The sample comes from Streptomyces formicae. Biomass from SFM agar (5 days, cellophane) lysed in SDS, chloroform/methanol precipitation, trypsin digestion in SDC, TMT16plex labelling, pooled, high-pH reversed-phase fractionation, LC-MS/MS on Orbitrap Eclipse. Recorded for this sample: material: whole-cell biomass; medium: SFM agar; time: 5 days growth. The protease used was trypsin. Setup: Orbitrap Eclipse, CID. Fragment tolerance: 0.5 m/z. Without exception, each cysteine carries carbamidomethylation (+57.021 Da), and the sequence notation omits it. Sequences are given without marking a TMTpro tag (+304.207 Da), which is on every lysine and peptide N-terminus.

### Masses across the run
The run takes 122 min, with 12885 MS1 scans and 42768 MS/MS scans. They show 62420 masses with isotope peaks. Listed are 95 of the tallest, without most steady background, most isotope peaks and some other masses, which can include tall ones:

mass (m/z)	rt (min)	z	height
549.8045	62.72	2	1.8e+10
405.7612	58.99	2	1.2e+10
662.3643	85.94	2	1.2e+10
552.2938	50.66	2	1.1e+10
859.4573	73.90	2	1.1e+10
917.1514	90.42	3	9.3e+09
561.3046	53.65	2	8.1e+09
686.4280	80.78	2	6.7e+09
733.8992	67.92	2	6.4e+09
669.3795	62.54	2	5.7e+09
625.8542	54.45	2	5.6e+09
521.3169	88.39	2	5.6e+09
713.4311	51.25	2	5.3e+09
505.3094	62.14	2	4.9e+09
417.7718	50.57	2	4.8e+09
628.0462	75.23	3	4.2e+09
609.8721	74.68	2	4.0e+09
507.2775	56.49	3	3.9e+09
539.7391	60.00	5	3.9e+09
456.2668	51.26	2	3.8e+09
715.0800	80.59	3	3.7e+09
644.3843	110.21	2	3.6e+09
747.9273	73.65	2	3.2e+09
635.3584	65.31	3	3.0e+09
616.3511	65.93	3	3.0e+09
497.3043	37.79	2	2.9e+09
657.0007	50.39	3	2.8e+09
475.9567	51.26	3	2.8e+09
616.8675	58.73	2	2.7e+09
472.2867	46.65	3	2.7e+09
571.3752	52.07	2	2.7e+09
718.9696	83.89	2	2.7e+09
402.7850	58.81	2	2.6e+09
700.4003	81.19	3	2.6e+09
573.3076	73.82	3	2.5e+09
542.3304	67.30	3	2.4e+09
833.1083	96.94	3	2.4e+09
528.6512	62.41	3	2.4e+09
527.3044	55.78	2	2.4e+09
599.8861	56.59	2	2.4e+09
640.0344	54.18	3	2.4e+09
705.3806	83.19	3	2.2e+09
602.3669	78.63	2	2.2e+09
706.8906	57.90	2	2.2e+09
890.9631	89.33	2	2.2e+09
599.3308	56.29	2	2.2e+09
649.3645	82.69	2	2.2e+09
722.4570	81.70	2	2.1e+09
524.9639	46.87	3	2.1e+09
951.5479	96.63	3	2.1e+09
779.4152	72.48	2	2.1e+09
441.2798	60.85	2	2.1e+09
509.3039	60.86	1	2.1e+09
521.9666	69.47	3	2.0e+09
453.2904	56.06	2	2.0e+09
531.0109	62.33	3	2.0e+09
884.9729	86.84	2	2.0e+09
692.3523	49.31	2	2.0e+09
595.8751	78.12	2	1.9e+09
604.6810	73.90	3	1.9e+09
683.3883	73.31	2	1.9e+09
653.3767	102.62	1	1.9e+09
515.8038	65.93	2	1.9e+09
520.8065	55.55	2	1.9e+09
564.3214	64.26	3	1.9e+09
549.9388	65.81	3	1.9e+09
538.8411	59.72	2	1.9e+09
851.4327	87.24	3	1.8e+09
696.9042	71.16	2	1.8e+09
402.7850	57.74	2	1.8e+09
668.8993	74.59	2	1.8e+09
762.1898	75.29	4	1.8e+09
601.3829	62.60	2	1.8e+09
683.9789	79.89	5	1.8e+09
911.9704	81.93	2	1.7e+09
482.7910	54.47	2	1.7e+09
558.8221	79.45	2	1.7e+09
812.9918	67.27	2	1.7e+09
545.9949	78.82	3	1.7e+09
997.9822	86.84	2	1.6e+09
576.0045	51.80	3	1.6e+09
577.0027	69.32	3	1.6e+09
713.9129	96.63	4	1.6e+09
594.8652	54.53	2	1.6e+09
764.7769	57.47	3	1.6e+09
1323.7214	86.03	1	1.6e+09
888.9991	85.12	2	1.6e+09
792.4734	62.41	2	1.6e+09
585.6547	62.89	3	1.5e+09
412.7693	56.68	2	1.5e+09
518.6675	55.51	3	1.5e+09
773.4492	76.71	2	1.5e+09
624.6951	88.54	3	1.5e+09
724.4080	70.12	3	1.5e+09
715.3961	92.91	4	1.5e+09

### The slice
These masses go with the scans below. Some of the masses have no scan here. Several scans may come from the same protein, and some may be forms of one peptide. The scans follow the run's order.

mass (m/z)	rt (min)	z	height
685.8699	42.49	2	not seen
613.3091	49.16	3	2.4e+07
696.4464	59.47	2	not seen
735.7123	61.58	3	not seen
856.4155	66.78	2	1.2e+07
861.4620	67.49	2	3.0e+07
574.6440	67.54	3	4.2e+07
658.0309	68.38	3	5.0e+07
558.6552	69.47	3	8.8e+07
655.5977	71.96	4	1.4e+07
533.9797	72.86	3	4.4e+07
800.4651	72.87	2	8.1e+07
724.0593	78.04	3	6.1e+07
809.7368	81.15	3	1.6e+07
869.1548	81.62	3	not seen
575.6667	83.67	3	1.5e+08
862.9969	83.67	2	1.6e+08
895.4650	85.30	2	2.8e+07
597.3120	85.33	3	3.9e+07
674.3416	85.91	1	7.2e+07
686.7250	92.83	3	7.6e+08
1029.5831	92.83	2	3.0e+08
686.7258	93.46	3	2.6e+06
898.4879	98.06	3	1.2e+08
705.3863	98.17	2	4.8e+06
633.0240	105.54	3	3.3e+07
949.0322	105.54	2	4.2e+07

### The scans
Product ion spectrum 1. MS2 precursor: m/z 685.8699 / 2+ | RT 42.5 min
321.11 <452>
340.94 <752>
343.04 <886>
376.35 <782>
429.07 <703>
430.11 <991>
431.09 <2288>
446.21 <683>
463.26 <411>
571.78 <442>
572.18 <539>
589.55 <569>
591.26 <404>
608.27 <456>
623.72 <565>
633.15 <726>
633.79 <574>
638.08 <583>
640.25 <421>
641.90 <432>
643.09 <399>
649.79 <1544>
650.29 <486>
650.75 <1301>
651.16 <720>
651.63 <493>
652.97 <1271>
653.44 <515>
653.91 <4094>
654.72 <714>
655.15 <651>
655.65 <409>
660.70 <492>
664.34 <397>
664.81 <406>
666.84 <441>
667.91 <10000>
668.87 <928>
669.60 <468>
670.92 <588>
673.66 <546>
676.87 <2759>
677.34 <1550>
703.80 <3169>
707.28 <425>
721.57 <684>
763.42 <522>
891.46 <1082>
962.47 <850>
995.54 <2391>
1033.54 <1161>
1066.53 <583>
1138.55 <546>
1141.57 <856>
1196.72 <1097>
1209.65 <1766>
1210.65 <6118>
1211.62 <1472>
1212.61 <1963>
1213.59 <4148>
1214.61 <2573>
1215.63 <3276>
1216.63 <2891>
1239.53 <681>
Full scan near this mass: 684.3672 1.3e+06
Best match: ASNSVGAAAYR
Probability: 0.90
Could also be: nothing close
From: ParA family protein (J4032_24880, A0ABY3WNR8)
Annotated peaks: y6 = 608.27 | y7 = 707.28 | y10 = 995.54 | b1 = 376.35 | b4 = 664.34 | b5 = 763.42 | b7 = 891.46 | b8 = 962.47 | b9 = 1033.54 | b10 = 1196.72 | y2-NH3 = 321.11 | y6-NH3 = 591.26 | parent-H2O^2 = 676.87

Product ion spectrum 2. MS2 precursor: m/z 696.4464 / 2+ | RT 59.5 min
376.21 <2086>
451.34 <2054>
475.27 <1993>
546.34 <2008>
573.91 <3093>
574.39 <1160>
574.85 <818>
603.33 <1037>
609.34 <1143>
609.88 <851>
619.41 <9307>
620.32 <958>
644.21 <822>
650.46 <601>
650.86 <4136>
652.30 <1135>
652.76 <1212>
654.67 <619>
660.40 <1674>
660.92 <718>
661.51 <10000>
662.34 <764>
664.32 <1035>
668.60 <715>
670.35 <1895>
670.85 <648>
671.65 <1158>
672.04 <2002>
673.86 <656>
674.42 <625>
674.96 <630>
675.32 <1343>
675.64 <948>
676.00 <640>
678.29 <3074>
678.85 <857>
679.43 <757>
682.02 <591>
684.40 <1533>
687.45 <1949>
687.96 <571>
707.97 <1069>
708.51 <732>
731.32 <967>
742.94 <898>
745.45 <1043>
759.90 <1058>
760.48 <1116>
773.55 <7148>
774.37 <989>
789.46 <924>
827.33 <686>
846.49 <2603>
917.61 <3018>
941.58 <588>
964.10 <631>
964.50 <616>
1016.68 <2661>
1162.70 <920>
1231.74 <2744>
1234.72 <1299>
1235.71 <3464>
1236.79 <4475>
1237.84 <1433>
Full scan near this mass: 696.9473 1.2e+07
Best match: AVAGGLPAK
Probability: 0.99
Could also be: nothing close
From: Ribose ABC transport system, ATP-binding protein RbsA (KY5_6926, A0A291QKE3)
Annotated peaks: y1 = 451.34 | y3 = 619.41 | y5 = 789.46 | y6 = 846.49 | y7 = 917.61 | y8 = 1016.68 | b1 = 376.21 | b2 = 475.27 | b3 = 546.34 | b4 = 603.33 | b5 = 660.40 | b6 = 773.55 | b8 = 941.58 | a6 = 745.45 | parent-H2O^2 = 687.45 | y3 isotope = 620.32 | b6 isotope = 774.37

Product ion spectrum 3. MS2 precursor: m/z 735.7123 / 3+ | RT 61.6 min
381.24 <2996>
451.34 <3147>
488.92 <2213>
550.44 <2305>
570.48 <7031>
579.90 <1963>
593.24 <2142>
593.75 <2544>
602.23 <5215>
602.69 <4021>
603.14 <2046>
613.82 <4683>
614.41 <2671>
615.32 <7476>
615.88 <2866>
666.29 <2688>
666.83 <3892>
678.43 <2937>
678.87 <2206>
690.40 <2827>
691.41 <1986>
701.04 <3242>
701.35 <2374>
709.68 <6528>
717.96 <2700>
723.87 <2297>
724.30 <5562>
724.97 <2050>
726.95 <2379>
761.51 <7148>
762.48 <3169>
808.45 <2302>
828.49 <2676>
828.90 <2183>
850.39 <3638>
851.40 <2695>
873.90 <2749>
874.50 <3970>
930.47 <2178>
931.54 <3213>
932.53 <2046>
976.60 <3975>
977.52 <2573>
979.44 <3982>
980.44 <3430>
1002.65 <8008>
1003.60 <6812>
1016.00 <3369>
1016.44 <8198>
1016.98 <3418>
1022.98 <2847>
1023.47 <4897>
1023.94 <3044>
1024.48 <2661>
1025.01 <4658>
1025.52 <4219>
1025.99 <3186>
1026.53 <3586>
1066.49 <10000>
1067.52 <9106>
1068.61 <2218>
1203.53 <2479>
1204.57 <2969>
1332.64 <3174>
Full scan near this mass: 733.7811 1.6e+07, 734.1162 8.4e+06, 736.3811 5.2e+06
Best match: TGLNAIGAHSETSAMIGDR
Probability: 0.99
Could also be: nothing close
From: Putative NagD-like phosphatase, Actinobacterial subfamily (KY5_2994c, A0A291Q8Q6)
Annotated peaks: y8 = 850.39 | y9 = 979.44 | y10 = 1066.49 | y11 = 1203.53 | y11^2 = 602.23 | y13^2 = 666.29 | b4 = 690.40 | b5 = 761.51 | b5^2 = 381.24 | b6 = 874.50 | b7 = 931.54 | b8 = 1002.65 | b9^2 = 570.48 | b10^2 = 613.82 | b11^2 = 678.43 | b15^2 = 873.90 | b16^2 = 930.47 | b18^2 = 1016.44 | y11-H2O^2 = 593.24 | b5 isotope = 762.48 | b7 isotope = 932.53

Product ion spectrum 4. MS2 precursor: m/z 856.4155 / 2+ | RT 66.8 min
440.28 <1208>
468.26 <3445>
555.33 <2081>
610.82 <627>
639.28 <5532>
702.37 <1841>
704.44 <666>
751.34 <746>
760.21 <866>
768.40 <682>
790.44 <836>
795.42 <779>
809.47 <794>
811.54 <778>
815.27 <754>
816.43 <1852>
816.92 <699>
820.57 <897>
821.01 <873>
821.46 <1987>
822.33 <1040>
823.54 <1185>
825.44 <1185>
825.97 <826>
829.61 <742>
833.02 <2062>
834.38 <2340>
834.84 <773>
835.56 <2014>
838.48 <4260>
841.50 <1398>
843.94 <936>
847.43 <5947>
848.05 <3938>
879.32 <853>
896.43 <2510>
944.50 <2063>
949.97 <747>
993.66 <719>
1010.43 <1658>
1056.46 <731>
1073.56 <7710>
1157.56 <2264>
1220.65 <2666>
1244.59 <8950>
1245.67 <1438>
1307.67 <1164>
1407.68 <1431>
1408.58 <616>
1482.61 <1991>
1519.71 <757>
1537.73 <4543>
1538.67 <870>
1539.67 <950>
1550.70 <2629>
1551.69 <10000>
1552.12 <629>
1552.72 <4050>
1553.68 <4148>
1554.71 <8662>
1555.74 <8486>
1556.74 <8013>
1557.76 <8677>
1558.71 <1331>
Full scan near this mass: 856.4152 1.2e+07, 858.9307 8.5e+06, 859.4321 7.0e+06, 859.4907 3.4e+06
Best match: YSFNGAEFSTER
Probability: 0.99
Could also be: nothing close
From: DUF124 domain-containing protein (KY5_5316, A0A291QFS8)
Annotated peaks: y5 = 639.28 | y6 = 768.40 | y8 = 896.43 | y9 = 1010.43 | y10 = 1157.56 | y11 = 1244.59 | b1 = 468.26 | b2 = 555.33 | b3 = 702.37 | b4 = 816.43 | b6 = 944.50 | b7 = 1073.56 | b8 = 1220.65 | b9 = 1307.67 | b11 = 1537.73 | y6-NH3 = 751.34 | y7-H2O = 821.46 | y8-NH3 = 879.32 | b7-NH3 = 1056.46 | b11-H2O = 1519.71 | a1 = 440.28 | parent-H2O^2 = 847.43 | y11 isotope = 1245.67 | b11 isotope = 1538.67

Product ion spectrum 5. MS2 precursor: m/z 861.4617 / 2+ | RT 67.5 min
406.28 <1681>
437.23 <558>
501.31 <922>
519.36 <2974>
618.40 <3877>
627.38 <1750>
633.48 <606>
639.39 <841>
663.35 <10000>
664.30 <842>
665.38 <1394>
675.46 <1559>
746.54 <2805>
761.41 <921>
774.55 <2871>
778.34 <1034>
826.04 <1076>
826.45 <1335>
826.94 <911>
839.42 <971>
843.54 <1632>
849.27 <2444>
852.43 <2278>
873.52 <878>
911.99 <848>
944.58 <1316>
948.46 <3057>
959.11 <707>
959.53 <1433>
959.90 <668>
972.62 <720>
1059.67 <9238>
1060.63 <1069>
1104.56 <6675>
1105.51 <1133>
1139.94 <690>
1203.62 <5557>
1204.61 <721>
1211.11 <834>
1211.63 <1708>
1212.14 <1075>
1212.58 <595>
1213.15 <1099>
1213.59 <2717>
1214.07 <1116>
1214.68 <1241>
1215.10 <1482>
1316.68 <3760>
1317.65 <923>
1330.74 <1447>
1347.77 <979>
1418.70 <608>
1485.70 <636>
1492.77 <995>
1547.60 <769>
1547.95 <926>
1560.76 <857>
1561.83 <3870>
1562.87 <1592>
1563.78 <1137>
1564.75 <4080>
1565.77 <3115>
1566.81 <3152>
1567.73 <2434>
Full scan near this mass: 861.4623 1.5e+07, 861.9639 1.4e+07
Best match: TIVGVVADCGAAER
Probability: 0.99
Could also be: nothing close
From: Glycerophosphoryl diester phosphodiesterase (KY5_5818, A0A291QH44)
Annotated peaks: y6 = 663.35 | y7 = 778.34 | y8 = 849.27 | y9 = 948.46 | y11 = 1104.56 | y12 = 1203.62 | y13 = 1316.68 | b1 = 406.28 | b2 = 519.36 | b3 = 618.40 | b4 = 675.46 | b5 = 774.55 | b6 = 873.52 | b7 = 944.58 | b8 = 1059.67 | b11 = 1347.77 | b12 = 1418.70 | b13 = 1547.95 | b2-H2O = 501.31 | a5 = 746.54 | parent-H2O^2 = 852.43 | y6 isotope = 664.30 | b8 isotope = 1060.63 | y11 isotope = 1105.51 | y12 isotope = 1204.61 | y13 isotope = 1317.65

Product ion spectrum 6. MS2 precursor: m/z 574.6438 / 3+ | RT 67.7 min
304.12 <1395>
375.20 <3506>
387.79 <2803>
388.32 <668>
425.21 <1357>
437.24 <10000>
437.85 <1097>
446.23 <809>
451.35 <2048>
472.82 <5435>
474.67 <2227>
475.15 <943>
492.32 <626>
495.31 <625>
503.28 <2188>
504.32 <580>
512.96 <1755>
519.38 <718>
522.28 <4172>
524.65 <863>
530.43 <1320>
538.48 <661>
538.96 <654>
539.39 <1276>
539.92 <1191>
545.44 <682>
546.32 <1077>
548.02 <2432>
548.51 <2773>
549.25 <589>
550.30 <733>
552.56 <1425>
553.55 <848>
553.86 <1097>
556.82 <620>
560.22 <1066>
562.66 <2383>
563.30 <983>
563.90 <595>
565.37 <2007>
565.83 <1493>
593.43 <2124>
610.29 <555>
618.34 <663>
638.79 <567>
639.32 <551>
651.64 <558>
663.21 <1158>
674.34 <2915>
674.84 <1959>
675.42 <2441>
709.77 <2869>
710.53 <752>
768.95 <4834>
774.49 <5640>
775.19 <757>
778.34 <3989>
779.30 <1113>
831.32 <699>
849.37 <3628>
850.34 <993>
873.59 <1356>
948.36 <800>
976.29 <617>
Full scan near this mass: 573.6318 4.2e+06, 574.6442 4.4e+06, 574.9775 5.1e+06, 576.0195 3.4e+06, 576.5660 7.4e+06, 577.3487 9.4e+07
Same neutral mass as scan 5, at another charge and at about the same time. Recurring here: that scan's b2, b3, b6, y6, y7, y8 and y9.
Best match: TIVGVVADCGAAER
Probability: 0.99
Could also be: nothing close
From: Glycerophosphoryl diester phosphodiesterase (KY5_5818, A0A291QH44)
Annotated peaks: y2 = 304.12 | y3 = 375.20 | y4 = 446.23 | y5 = 503.28 | y6 = 663.21 | y7 = 778.34 | y8 = 849.37 | y8^2 = 425.21 | y9 = 948.36 | y9^2 = 474.67 | b2 = 519.38 | b3 = 618.34 | b6 = 873.59 | b7^2 = 472.82 | b8^2 = 530.43 | b9^2 = 610.29 | b10^2 = 638.79 | b11^2 = 674.34 | y8-H2O = 831.32 | y12-H2O^2 = 593.43 | b5 or b13^2 = 774.49 | y5 isotope = 504.32 | y7 isotope = 779.30 | y8 isotope = 850.34

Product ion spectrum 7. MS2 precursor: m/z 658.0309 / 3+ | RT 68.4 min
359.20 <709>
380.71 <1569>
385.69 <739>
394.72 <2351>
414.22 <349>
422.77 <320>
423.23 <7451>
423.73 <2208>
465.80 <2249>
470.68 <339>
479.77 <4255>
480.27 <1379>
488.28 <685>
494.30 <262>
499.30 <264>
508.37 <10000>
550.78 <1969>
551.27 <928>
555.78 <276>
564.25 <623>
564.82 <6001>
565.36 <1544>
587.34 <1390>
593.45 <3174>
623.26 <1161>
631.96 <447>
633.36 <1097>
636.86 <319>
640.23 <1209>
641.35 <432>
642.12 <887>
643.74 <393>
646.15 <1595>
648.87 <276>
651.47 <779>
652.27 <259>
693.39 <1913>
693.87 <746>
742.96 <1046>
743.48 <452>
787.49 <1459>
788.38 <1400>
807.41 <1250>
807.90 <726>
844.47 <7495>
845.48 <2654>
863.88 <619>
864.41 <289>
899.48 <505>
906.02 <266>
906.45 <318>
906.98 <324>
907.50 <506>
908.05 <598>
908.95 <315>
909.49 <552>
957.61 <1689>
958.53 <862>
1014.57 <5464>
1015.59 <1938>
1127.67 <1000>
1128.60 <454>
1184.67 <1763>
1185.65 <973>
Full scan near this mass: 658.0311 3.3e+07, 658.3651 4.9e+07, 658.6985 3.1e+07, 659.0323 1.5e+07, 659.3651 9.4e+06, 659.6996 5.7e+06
Best match: TASSHGLGLGEAVELAR
Probability: 0.99
Could also be: nothing close
From: Hydrogenase maturation protease (KY5_7214, A0A291QKY4)
Annotated peaks: y3 = 359.20 | y4 = 488.28 | y5 = 587.34 | y7 = 787.49 | y8 = 844.47 | y8^2 = 422.77 | y9 = 957.61 | y10 = 1014.57 | y11 = 1127.67 | y12 = 1184.67 | b4 = 651.47 | b12^2 = 693.39 | b13^2 = 742.96 | b14^2 = 807.41 | b16^2 = 899.48 | b4-H2O = 633.36 | b11-H2O^2 = 648.87 | y9^2 or b7^2 = 479.77 | b9^2 or y11^2 = 564.82

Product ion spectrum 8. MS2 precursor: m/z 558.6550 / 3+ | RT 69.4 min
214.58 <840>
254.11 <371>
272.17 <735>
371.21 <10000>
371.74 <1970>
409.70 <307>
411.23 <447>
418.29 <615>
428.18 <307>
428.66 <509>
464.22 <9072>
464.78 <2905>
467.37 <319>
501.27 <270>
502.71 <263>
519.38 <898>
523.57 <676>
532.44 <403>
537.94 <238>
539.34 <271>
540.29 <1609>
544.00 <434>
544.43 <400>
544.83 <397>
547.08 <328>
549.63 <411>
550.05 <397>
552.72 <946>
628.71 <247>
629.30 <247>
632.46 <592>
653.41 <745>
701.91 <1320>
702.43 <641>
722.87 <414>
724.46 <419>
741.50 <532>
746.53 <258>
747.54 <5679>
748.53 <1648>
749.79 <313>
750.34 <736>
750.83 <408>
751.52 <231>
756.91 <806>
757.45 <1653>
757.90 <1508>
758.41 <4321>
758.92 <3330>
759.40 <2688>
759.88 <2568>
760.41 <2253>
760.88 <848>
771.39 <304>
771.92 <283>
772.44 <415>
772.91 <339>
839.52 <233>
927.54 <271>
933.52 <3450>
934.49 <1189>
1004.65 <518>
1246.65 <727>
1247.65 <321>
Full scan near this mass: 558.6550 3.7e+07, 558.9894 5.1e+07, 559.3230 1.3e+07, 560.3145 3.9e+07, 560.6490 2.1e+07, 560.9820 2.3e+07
Best match: LTLDADALERPR
Probability: 0.99
Could also be: nothing close
From: Hydrogenase maturation protease (KY5_7214, A0A291QKY4)
Annotated peaks: y2 = 272.17 | y3 = 428.18 | y3^2 = 214.58 | y6 = 741.50 | y6^2 = 371.21 | y7^2 = 428.66 | y8 = 927.54 | y8^2 = 464.22 | b1 = 418.29 | b2 = 519.38 | b3 = 632.46 | b4 = 747.54 | b6 = 933.52 | b6^2 = 467.37 | b7 = 1004.65 | b9 = 1246.65 | b10^2 = 701.91 | b11^2 = 750.34 | y3-NH3 = 411.23 | y4-H2O = 539.34 | y4-NH3 = 540.29 | y5-NH3 = 653.41 | b2-H2O = 501.27 | parent-H2O^3 = 552.72 | b4 isotope = 748.53 | b6 isotope = 934.49 | b9 isotope = 1247.65

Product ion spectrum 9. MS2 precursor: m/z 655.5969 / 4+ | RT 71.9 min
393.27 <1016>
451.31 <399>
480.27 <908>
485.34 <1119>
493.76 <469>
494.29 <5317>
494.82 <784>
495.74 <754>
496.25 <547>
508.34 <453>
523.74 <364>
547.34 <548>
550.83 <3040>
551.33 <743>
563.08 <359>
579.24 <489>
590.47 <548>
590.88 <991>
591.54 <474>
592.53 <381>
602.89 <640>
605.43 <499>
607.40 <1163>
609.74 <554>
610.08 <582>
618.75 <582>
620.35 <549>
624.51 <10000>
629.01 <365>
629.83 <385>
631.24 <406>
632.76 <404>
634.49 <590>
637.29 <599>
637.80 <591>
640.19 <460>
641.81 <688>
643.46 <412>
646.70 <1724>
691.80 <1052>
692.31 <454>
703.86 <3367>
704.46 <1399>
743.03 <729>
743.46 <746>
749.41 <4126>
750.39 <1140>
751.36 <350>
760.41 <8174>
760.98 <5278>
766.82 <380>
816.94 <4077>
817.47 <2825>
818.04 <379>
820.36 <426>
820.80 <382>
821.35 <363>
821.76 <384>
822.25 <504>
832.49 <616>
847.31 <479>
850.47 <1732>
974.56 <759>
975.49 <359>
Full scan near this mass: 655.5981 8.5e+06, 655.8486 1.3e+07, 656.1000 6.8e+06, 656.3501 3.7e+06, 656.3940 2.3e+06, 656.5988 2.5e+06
Best match: LESDTHIISTGSARPLEDAFR
Probability: 0.99
Could also be: nothing close
From: Amidase (KY5_0557, A0A291Q255)
Annotated peaks: y3 = 393.27 | y4 = 508.34 | y5 = 637.29 | y13^2 = 703.86 | y14^2 = 760.41 | y15^2 = 816.94 | y16^3 = 590.88 | y19^3 = 691.80 | b2 = 547.34 | b3 = 634.49 | b4 = 749.41 | b5 = 850.47 | b6^2 = 494.29 | b7^2 = 550.83 | b8^2 = 607.40

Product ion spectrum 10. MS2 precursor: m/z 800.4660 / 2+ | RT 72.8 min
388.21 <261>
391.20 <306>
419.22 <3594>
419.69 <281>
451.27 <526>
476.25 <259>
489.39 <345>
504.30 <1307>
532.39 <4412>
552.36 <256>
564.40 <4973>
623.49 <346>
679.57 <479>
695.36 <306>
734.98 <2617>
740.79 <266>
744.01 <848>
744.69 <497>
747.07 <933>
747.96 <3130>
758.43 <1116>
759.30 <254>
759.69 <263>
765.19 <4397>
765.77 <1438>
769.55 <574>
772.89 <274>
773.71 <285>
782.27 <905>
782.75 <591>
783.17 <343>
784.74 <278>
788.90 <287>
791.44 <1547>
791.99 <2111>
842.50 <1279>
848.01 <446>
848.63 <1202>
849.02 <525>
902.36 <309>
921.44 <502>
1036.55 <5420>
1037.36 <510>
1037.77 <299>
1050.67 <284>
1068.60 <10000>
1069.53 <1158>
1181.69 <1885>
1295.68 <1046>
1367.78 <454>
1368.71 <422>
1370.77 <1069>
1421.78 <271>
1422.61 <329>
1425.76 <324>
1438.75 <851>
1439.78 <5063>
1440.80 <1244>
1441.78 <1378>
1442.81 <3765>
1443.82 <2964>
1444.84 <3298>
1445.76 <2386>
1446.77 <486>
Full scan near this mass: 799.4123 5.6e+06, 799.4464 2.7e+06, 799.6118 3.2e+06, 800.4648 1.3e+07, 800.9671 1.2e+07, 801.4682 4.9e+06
Best match: NLPEYDKL
Probability: 0.99
Could also be: nothing close
From: NADH-quinone oxidoreductase subunit D (nuoD, A0A291QDT1)
Annotated peaks: y2 = 564.40 | y3 = 679.57 | y4 = 842.50 | y6 = 1068.60 | y7 = 1181.69 | b1 = 419.22 | b2 = 532.39 | b4 = 758.43 | b5 = 921.44 | b6 = 1036.55 | b7^2 = 734.98 | y6-H2O = 1050.67 | a1 = 391.20 | a2 = 504.30 | parent-H2O^2 = 791.44 | b4 isotope = 759.30 | b6 isotope = 1037.36 | y6 isotope = 1069.53

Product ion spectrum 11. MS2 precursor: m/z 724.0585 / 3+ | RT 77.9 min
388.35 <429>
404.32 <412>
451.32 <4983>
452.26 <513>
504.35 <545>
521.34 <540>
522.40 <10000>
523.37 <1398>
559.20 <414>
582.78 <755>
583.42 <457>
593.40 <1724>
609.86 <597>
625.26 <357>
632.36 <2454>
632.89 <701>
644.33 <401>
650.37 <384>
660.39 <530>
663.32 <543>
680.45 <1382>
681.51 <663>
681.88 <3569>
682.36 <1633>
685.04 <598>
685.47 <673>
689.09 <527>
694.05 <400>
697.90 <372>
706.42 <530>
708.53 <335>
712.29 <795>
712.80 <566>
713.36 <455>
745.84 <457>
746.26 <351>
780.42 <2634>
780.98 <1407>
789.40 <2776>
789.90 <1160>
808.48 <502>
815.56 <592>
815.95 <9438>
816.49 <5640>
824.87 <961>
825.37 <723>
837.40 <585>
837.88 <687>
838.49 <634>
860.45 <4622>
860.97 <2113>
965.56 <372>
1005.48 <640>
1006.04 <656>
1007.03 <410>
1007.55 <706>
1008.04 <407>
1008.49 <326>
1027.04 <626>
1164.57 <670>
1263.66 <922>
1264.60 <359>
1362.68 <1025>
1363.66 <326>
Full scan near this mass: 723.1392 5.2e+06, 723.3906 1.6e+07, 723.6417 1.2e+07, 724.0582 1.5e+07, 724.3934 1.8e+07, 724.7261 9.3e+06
Best match: VTGGDWDEVVQSAAK
Probability: 0.99
Could also be: nothing close
From: NADH-quinone oxidoreductase subunit D (nuoD, A0A291QDT1)
Annotated peaks: y1 = 451.32 | y2 = 522.40 | y3 = 593.40 | y4 = 680.45 | y5 = 808.48 | b1 = 404.32 | b8 = 1164.57 | b8^2 = 582.78 | b9 = 1263.66 | b9^2 = 632.36 | b10 = 1362.68 | b10^2 = 681.88 | b11^2 = 745.84 | b12^2 = 789.40 | b14^2 = 860.45 | b12-H2O^2 = 780.42 | b13-H2O^2 = 815.95 | a5 = 706.42 | y1 isotope = 452.26 | y2 isotope = 523.37 | y4 isotope = 681.51 | b9 isotope = 1264.60 | b10 isotope = 1363.66

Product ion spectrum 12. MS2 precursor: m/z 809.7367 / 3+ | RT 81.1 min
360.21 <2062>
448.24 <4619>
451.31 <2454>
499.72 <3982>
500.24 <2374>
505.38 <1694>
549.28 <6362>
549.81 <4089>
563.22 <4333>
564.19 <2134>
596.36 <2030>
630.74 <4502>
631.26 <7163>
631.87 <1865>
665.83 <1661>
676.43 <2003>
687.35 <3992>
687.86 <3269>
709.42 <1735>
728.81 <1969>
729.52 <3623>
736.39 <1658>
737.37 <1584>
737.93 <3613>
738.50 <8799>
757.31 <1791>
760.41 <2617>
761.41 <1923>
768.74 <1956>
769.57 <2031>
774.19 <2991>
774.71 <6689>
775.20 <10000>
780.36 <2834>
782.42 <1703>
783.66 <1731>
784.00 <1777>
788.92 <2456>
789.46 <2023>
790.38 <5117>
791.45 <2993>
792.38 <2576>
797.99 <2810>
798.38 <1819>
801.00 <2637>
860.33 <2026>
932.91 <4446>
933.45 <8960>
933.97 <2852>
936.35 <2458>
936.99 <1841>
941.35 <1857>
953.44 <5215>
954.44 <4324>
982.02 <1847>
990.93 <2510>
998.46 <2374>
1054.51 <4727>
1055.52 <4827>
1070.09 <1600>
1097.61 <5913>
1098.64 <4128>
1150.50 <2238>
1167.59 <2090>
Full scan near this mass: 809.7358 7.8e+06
Best match: TVSEGYGVYLTYNLDGTDR
Probability: 0.99
Could also be: nothing close
From: GH18 domain-containing protein (KY5_6635, A0A291QJM9)
Annotated peaks: y4 = 448.24 | y5 = 563.22 | y6 = 676.43 | y7 = 790.38 | y8 = 953.44 | y9 = 1054.51 | y10 = 1167.59 | y11^2 = 665.83 | b2 = 505.38 | b7 = 998.46 | b8 = 1097.61 | b9^2 = 631.26 | b10^2 = 687.35 | b11^2 = 737.93 | b14^2 = 933.45 | b5-H2O = 760.41 | y5 isotope = 564.19 | y7 isotope = 791.45 | b8 isotope = 1098.64

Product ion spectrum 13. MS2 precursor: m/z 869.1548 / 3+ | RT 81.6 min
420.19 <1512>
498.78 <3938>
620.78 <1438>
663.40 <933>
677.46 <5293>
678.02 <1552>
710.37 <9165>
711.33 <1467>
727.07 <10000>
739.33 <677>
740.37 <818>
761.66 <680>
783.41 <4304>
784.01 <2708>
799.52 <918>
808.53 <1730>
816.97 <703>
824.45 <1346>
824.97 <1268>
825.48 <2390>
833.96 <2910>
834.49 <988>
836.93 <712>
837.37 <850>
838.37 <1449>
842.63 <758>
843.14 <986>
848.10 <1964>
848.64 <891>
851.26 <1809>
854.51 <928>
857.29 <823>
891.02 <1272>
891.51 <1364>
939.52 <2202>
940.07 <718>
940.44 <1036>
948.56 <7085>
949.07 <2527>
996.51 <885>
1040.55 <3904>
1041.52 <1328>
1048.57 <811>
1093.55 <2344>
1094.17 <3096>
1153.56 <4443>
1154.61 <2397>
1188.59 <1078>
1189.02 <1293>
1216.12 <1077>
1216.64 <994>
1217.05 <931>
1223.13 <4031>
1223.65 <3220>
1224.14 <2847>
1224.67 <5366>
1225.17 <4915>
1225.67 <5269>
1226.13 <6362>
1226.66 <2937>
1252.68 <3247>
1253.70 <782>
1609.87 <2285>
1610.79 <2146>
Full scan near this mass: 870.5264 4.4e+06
Best match: DSGKPFLVLTNN[Deamidated]SIYTAR
Probability: 0.85
Could also be: DSGKPFLVLTN[Deamidated]NSIYTAR (0.10)
The peaks do not settle the modification site.
From: Putative NagD-like phosphatase, Actinobacterial subfamily (KY5_2994c, A0A291Q8Q6)
Annotated peaks for the first candidate: y6 = 710.37 | y7 = 825.48 | y8 = 939.52 | y9 = 1040.55 | y10 = 1153.56 | y11 = 1252.68 | y14 = 1609.87 | b1 = 420.19 | b4 = 996.51 | b4^2 = 498.78 | b6^2 = 620.78 | b7^2 = 677.46 | b8^2 = 727.07 | b9^2 = 783.41 | b10^2 = 833.96 | b11^2 = 891.51 | b12^2 = 948.56 | b14^2 = 1048.57 | b17^2 = 1216.12 | b6-NH3 = 1223.65 | b10-H2O^2 = 824.97 | y17^2 or b5 = 1093.55 | y6 isotope = 711.33 | y9 isotope = 1041.52 | y10 isotope = 1154.61 | y11 isotope = 1253.70 | y14 isotope = 1610.79

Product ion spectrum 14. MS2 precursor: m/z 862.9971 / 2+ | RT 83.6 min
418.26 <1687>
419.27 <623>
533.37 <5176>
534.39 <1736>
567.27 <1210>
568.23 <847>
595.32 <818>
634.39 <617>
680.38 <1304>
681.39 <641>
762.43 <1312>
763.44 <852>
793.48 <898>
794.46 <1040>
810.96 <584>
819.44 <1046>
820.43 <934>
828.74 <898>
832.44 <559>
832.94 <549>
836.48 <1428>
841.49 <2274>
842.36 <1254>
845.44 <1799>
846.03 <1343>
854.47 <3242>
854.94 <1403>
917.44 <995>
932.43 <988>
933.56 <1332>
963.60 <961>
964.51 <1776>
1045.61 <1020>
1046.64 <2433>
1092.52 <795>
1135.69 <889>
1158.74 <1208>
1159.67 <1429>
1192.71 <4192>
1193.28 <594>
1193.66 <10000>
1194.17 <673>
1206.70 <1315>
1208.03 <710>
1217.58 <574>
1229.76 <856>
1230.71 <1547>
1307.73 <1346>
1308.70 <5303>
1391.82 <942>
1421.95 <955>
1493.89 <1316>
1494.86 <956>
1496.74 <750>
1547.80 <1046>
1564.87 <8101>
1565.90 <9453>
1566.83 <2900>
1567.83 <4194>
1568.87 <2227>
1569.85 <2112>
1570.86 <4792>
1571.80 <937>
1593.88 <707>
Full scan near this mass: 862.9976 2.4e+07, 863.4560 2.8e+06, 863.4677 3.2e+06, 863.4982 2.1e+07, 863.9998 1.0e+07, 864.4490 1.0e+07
Best match: LDTQGLILATGYR
Probability: 0.99
Could also be: nothing close
From: L-lysine N6-monooxygenase MbtG (KY5_2922, A0A291Q817)
Annotated peaks: y5 = 567.27 | y6 = 680.38 | y7 = 793.48 | y9 = 963.60 | y11 = 1192.71 | y12 = 1307.73 | b1 = 418.26 | b2 = 533.37 | b3 = 634.39 | b4 = 762.43 | b5 = 819.44 | b6 = 932.43 | b7 = 1045.61 | b8 = 1158.74 | b9 = 1229.76 | parent-H2O^2 = 854.47 | b1 isotope = 419.27 | b2 isotope = 534.39 | y6 isotope = 681.39

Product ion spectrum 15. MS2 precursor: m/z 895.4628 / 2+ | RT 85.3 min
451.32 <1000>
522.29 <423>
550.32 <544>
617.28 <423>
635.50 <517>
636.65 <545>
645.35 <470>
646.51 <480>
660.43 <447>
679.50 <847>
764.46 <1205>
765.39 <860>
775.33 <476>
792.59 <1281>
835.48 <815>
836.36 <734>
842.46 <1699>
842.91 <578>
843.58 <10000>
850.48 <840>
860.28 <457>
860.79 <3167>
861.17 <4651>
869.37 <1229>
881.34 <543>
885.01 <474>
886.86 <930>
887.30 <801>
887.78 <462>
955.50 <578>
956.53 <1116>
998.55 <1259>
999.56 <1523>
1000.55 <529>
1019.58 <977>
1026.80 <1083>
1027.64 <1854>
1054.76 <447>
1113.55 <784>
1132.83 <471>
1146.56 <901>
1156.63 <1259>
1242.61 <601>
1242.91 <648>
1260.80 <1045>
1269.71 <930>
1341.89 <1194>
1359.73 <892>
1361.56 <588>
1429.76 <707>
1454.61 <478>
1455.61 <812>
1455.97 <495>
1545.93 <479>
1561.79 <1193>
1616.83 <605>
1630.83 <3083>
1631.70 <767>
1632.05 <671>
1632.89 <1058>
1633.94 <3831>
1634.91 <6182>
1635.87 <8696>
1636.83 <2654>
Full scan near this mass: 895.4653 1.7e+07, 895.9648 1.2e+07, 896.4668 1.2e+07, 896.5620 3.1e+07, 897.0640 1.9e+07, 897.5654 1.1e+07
Best match: GCLEAYFSGAALAR
Probability: 0.90
Could also be: nothing close
From: Mlc, transcriptional repressor of MalT (The transcriptional activator of maltose regulon) and manXYZ operon (KY5_6925, A0A291QKF6)
Annotated peaks: y7 = 645.35 | y8 = 792.59 | y9 = 955.50 | y10 = 1026.80 | b2 = 522.29 | b3 = 635.50 | b4 = 764.46 | b5 = 835.48 | b6 = 998.55 | parent-H2O^2 = 886.86

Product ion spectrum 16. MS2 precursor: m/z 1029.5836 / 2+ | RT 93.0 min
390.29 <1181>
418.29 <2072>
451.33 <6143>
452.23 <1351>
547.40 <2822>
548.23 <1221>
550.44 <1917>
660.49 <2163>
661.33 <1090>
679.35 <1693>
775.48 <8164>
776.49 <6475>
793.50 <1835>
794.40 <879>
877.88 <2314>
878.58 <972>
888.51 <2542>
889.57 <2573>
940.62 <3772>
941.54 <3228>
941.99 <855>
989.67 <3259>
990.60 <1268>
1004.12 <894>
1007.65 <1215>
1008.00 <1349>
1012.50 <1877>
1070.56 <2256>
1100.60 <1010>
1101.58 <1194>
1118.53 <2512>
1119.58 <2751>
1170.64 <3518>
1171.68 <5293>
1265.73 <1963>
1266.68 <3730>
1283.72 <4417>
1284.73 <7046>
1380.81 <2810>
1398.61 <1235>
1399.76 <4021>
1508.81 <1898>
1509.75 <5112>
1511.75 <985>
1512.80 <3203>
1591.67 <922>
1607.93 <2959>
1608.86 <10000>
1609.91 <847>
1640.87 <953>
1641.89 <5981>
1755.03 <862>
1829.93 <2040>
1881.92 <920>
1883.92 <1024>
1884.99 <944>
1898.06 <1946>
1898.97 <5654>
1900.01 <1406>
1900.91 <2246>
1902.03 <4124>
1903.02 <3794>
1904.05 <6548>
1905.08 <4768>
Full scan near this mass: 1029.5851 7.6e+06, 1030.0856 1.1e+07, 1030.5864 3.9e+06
Best match: LELDITEFNEVK
Probability: 0.99
Could also be: nothing close
From: Uncharacterized protein (KY5_2359c, A0A291Q7B8)
Annotated peaks: y1 = 451.33 | y2 = 550.44 | y3 = 679.35 | y4 = 793.50 | y5 = 940.62 | y7 = 1170.64 | y8 = 1283.72 | y10 = 1511.75 | y11 = 1640.87 | b1 = 418.29 | b2 = 547.40 | b3 = 660.49 | b4 = 775.48 | b5 = 888.51 | b6 = 989.67 | b7 = 1118.53 | b8 = 1265.73 | b10 = 1508.81 | b11 = 1607.93 | y8-NH3 = 1266.68 | y9-H2O = 1380.81 | b7-H2O = 1100.60 | a1 = 390.29 | y1 isotope = 452.23 | b2 isotope = 548.23 | b3 isotope = 661.33 | y4 isotope = 794.40 | b6 isotope = 990.60

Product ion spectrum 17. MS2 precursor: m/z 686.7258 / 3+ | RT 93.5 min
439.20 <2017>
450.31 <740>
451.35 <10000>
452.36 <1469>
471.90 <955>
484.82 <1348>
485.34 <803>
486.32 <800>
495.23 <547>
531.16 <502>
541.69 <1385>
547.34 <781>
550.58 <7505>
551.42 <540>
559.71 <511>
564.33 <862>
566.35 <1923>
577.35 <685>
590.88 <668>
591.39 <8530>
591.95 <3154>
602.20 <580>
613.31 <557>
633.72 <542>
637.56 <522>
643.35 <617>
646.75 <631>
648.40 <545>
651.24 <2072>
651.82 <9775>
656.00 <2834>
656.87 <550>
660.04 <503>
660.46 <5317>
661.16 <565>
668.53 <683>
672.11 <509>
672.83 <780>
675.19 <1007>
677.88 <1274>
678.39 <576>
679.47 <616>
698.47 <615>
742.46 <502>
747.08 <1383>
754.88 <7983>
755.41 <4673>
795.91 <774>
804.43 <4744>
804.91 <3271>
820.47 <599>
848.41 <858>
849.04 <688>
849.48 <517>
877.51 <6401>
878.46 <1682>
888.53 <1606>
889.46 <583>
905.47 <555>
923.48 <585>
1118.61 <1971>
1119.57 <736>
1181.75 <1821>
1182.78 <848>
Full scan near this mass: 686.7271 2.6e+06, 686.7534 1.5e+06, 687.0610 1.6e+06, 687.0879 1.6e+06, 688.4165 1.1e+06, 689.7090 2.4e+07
Same neutral mass as scan 16, at another charge and at about the same time. The peaks in common include that scan's b2, b3, b5, b7, y1, y2 and y3.
Best match: LELDITEFNEVK
Probability: 0.99
Could also be: nothing close
From: Uncharacterized protein (KY5_2359c, A0A291Q7B8)
Annotated peaks: y1 = 451.35 | y2 = 550.58 | y3 = 679.47 | b2 = 547.34 | b3 = 660.46 | b5 = 888.53 | b7 = 1118.61 | b10^2 = 754.88 | b11^2 = 804.43 | y1 isotope = 452.36 | y2 isotope = 551.42 | b5 isotope = 889.46 | b7 isotope = 1119.57

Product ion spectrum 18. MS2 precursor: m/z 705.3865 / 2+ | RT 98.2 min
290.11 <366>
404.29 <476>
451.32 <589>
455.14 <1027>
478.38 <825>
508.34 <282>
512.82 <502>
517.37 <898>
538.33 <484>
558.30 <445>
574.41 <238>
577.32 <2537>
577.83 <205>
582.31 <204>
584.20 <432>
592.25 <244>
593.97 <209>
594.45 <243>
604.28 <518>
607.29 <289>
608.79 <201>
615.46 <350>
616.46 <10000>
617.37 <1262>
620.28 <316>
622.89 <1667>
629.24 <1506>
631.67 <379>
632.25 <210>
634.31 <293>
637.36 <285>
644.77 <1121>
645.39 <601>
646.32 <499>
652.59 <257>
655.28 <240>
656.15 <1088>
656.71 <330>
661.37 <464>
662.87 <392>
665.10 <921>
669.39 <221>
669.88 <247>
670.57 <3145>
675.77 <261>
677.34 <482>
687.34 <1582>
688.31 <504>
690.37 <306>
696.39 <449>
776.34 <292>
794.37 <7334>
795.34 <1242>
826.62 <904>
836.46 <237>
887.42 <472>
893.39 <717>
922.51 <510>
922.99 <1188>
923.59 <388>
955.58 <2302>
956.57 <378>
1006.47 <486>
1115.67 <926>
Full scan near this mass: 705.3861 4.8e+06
Best match: VIVPLECEF
Probability: 0.99
Could also be: nothing close
From: ParA family protein (J4032_24880, A0ABY3WNR8)
Annotated peaks: y3 = 455.14 | y4 = 584.20 | y6 = 794.37 | y7 = 893.39 | y8 = 1006.47 | b1 = 404.29 | b2 = 517.37 | b3 = 616.46 | b5 = 826.62 | b6 = 955.58 | b7 = 1115.67 | y6-H2O = 776.34 | b3 isotope = 617.37 | y6 isotope = 795.34 | b6 isotope = 956.57

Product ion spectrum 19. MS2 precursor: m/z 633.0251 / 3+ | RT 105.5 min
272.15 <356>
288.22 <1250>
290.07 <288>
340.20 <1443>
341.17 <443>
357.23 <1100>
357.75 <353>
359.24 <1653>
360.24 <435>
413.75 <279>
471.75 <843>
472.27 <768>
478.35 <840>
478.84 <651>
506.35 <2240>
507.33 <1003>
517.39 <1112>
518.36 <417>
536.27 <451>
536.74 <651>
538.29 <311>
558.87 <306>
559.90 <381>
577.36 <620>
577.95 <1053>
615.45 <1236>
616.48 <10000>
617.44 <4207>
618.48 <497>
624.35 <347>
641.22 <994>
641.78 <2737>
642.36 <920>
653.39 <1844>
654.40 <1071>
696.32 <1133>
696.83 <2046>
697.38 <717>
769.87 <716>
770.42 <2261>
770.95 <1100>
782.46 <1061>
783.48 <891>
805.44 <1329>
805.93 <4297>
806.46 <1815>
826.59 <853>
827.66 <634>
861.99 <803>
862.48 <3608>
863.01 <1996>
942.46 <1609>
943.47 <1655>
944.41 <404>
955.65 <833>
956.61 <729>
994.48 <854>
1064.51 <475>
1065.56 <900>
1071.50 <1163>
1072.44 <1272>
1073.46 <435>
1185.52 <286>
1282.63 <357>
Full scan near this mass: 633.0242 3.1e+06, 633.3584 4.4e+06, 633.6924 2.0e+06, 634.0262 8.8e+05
Against scan 18, this peptide measures about 487.30 Da heavier. Shared peaks include that scan's b2, b3, b5 and b6. Shifted by that mass: that scan's y3 to 942.46 (y7 here), y4 to 1071.50 (y8 here).
Best match: VIVPLECEFFALR
Probability: 0.99
Could also be: nothing close
From: ParA family protein (J4032_24880, A0ABY3WNR8)
Annotated peaks: y2 = 288.22 | y3 = 359.24 | y4 = 506.35 | y5 = 653.39 | y6 = 782.46 | y7 = 942.46 | y7^2 = 471.75 | y8 = 1071.50 | y8^2 = 536.74 | y10^2 = 641.78 | b2 = 517.39 | b3 = 616.48 | b4^2 = 357.23 | b5 = 826.59 | b6 = 955.65 | b6^2 = 478.35 | b9^2 = 696.83 | b10^2 = 769.87 | b11^2 = 805.93 | b12^2 = 861.99 | y3 isotope = 360.24 | y4 isotope = 507.33 | b2 isotope = 518.36 | b3 isotope = 617.44

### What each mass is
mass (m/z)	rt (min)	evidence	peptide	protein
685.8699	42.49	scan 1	ASNSVGAAAYR	ParA family protein (A0ABY3WNR8)
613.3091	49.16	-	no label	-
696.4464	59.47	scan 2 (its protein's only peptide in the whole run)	AVAGGLPAK	Ribose ABC transport system, ATP-binding protein RbsA (A0A291QKE3) (rests on one peptide)
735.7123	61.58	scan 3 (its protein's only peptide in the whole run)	TGLNAIGAHSETSAMIGDR	Putative NagD-like phosphatase, Actinobacterial subfamily (A0A291Q8Q6) (rests on one peptide)
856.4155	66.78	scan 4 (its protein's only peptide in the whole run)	YSFNGAEFSTER	DUF124 domain-containing protein (A0A291QFS8) (rests on one peptide)
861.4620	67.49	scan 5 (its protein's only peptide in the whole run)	TIVGVVADCGAAER	Glycerophosphoryl diester phosphodiesterase (A0A291QH44) (rests on one peptide)
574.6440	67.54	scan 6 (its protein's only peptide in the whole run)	TIVGVVADCGAAER	Glycerophosphoryl diester phosphodiesterase (A0A291QH44) (rests on one peptide)
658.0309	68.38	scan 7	TASSHGLGLGEAVELAR	Hydrogenase maturation protease (A0A291QKY4)
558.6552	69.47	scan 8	LTLDADALERPR	Hydrogenase maturation protease (A0A291QKY4)
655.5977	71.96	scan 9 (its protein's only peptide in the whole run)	LESDTHIISTGSARPLEDAFR	Amidase (A0A291Q255) (rests on one peptide)
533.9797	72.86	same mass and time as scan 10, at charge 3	NLPEYDKL	nuoD
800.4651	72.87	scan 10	NLPEYDKL	nuoD
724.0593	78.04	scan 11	VTGGDWDEVVQSAAK	nuoD
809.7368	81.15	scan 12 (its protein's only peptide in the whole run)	TVSEGYGVYLTYNLDGTDR	GH18 domain-containing protein (A0A291QJM9) (rests on one peptide)
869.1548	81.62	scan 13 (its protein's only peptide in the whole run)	DSGKPFLVLTNN[Deamidated]SIYTAR (site uncertain)	Putative NagD-like phosphatase, Actinobacterial subfamily (A0A291Q8Q6) (rests on one peptide)
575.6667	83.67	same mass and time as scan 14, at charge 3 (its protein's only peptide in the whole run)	LDTQGLILATGYR	L-lysine N6-monooxygenase MbtG (A0A291Q817) (rests on one peptide)
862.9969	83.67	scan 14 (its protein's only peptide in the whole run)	LDTQGLILATGYR	L-lysine N6-monooxygenase MbtG (A0A291Q817) (rests on one peptide)
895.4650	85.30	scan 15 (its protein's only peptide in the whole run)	GCLEAYFSGAALAR	Mlc, transcriptional repressor of MalT (The transcriptional activator of maltose regulon) and manXYZ operon (A0A291QKF6) (rests on one peptide)
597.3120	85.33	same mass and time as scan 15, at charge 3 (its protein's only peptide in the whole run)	GCLEAYFSGAALAR	Mlc, transcriptional repressor of MalT (The transcriptional activator of maltose regulon) and manXYZ operon (A0A291QKF6) (rests on one peptide)
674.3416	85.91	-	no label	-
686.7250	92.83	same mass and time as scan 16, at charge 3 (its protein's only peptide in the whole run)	LELDITEFNEVK	Uncharacterized protein (A0A291Q7B8) (rests on one peptide)
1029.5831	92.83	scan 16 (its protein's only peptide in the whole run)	LELDITEFNEVK	Uncharacterized protein (A0A291Q7B8) (rests on one peptide)
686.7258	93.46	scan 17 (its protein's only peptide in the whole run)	LELDITEFNEVK	Uncharacterized protein (A0A291Q7B8) (rests on one peptide)
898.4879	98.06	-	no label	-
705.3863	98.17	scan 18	VIVPLECEF	ParA family protein (A0ABY3WNR8)
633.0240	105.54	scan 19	VIVPLECEFFALR	ParA family protein (A0ABY3WNR8)
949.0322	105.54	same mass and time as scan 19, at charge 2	VIVPLECEFFALR	ParA family protein (A0ABY3WNR8)

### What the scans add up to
- Scans 1, 18 and 19: 3 peptides of ParA family protein (J4032_24880, A0ABY3WNR8). These scans cover residues 265-277 and 354-364 of its 377 residues.
- Scans 3 and 13: 2 peptides of Putative NagD-like phosphatase, Actinobacterial subfamily (KY5_2994c, A0A291Q8Q6). These scans cover residues 37-54 and 192-210 of its 259 residues.
- Scans 7 and 8: 2 peptides of Hydrogenase maturation protease (KY5_7214, A0A291QKY4). These scans cover residues 84-112 of its 169 residues.
- Scans 10 and 11: 2 peptides of NADH-quinone oxidoreductase subunit D (nuoD, A0A291QDT1). These scans cover residues 23-37 and 219-226 of its 444 residues.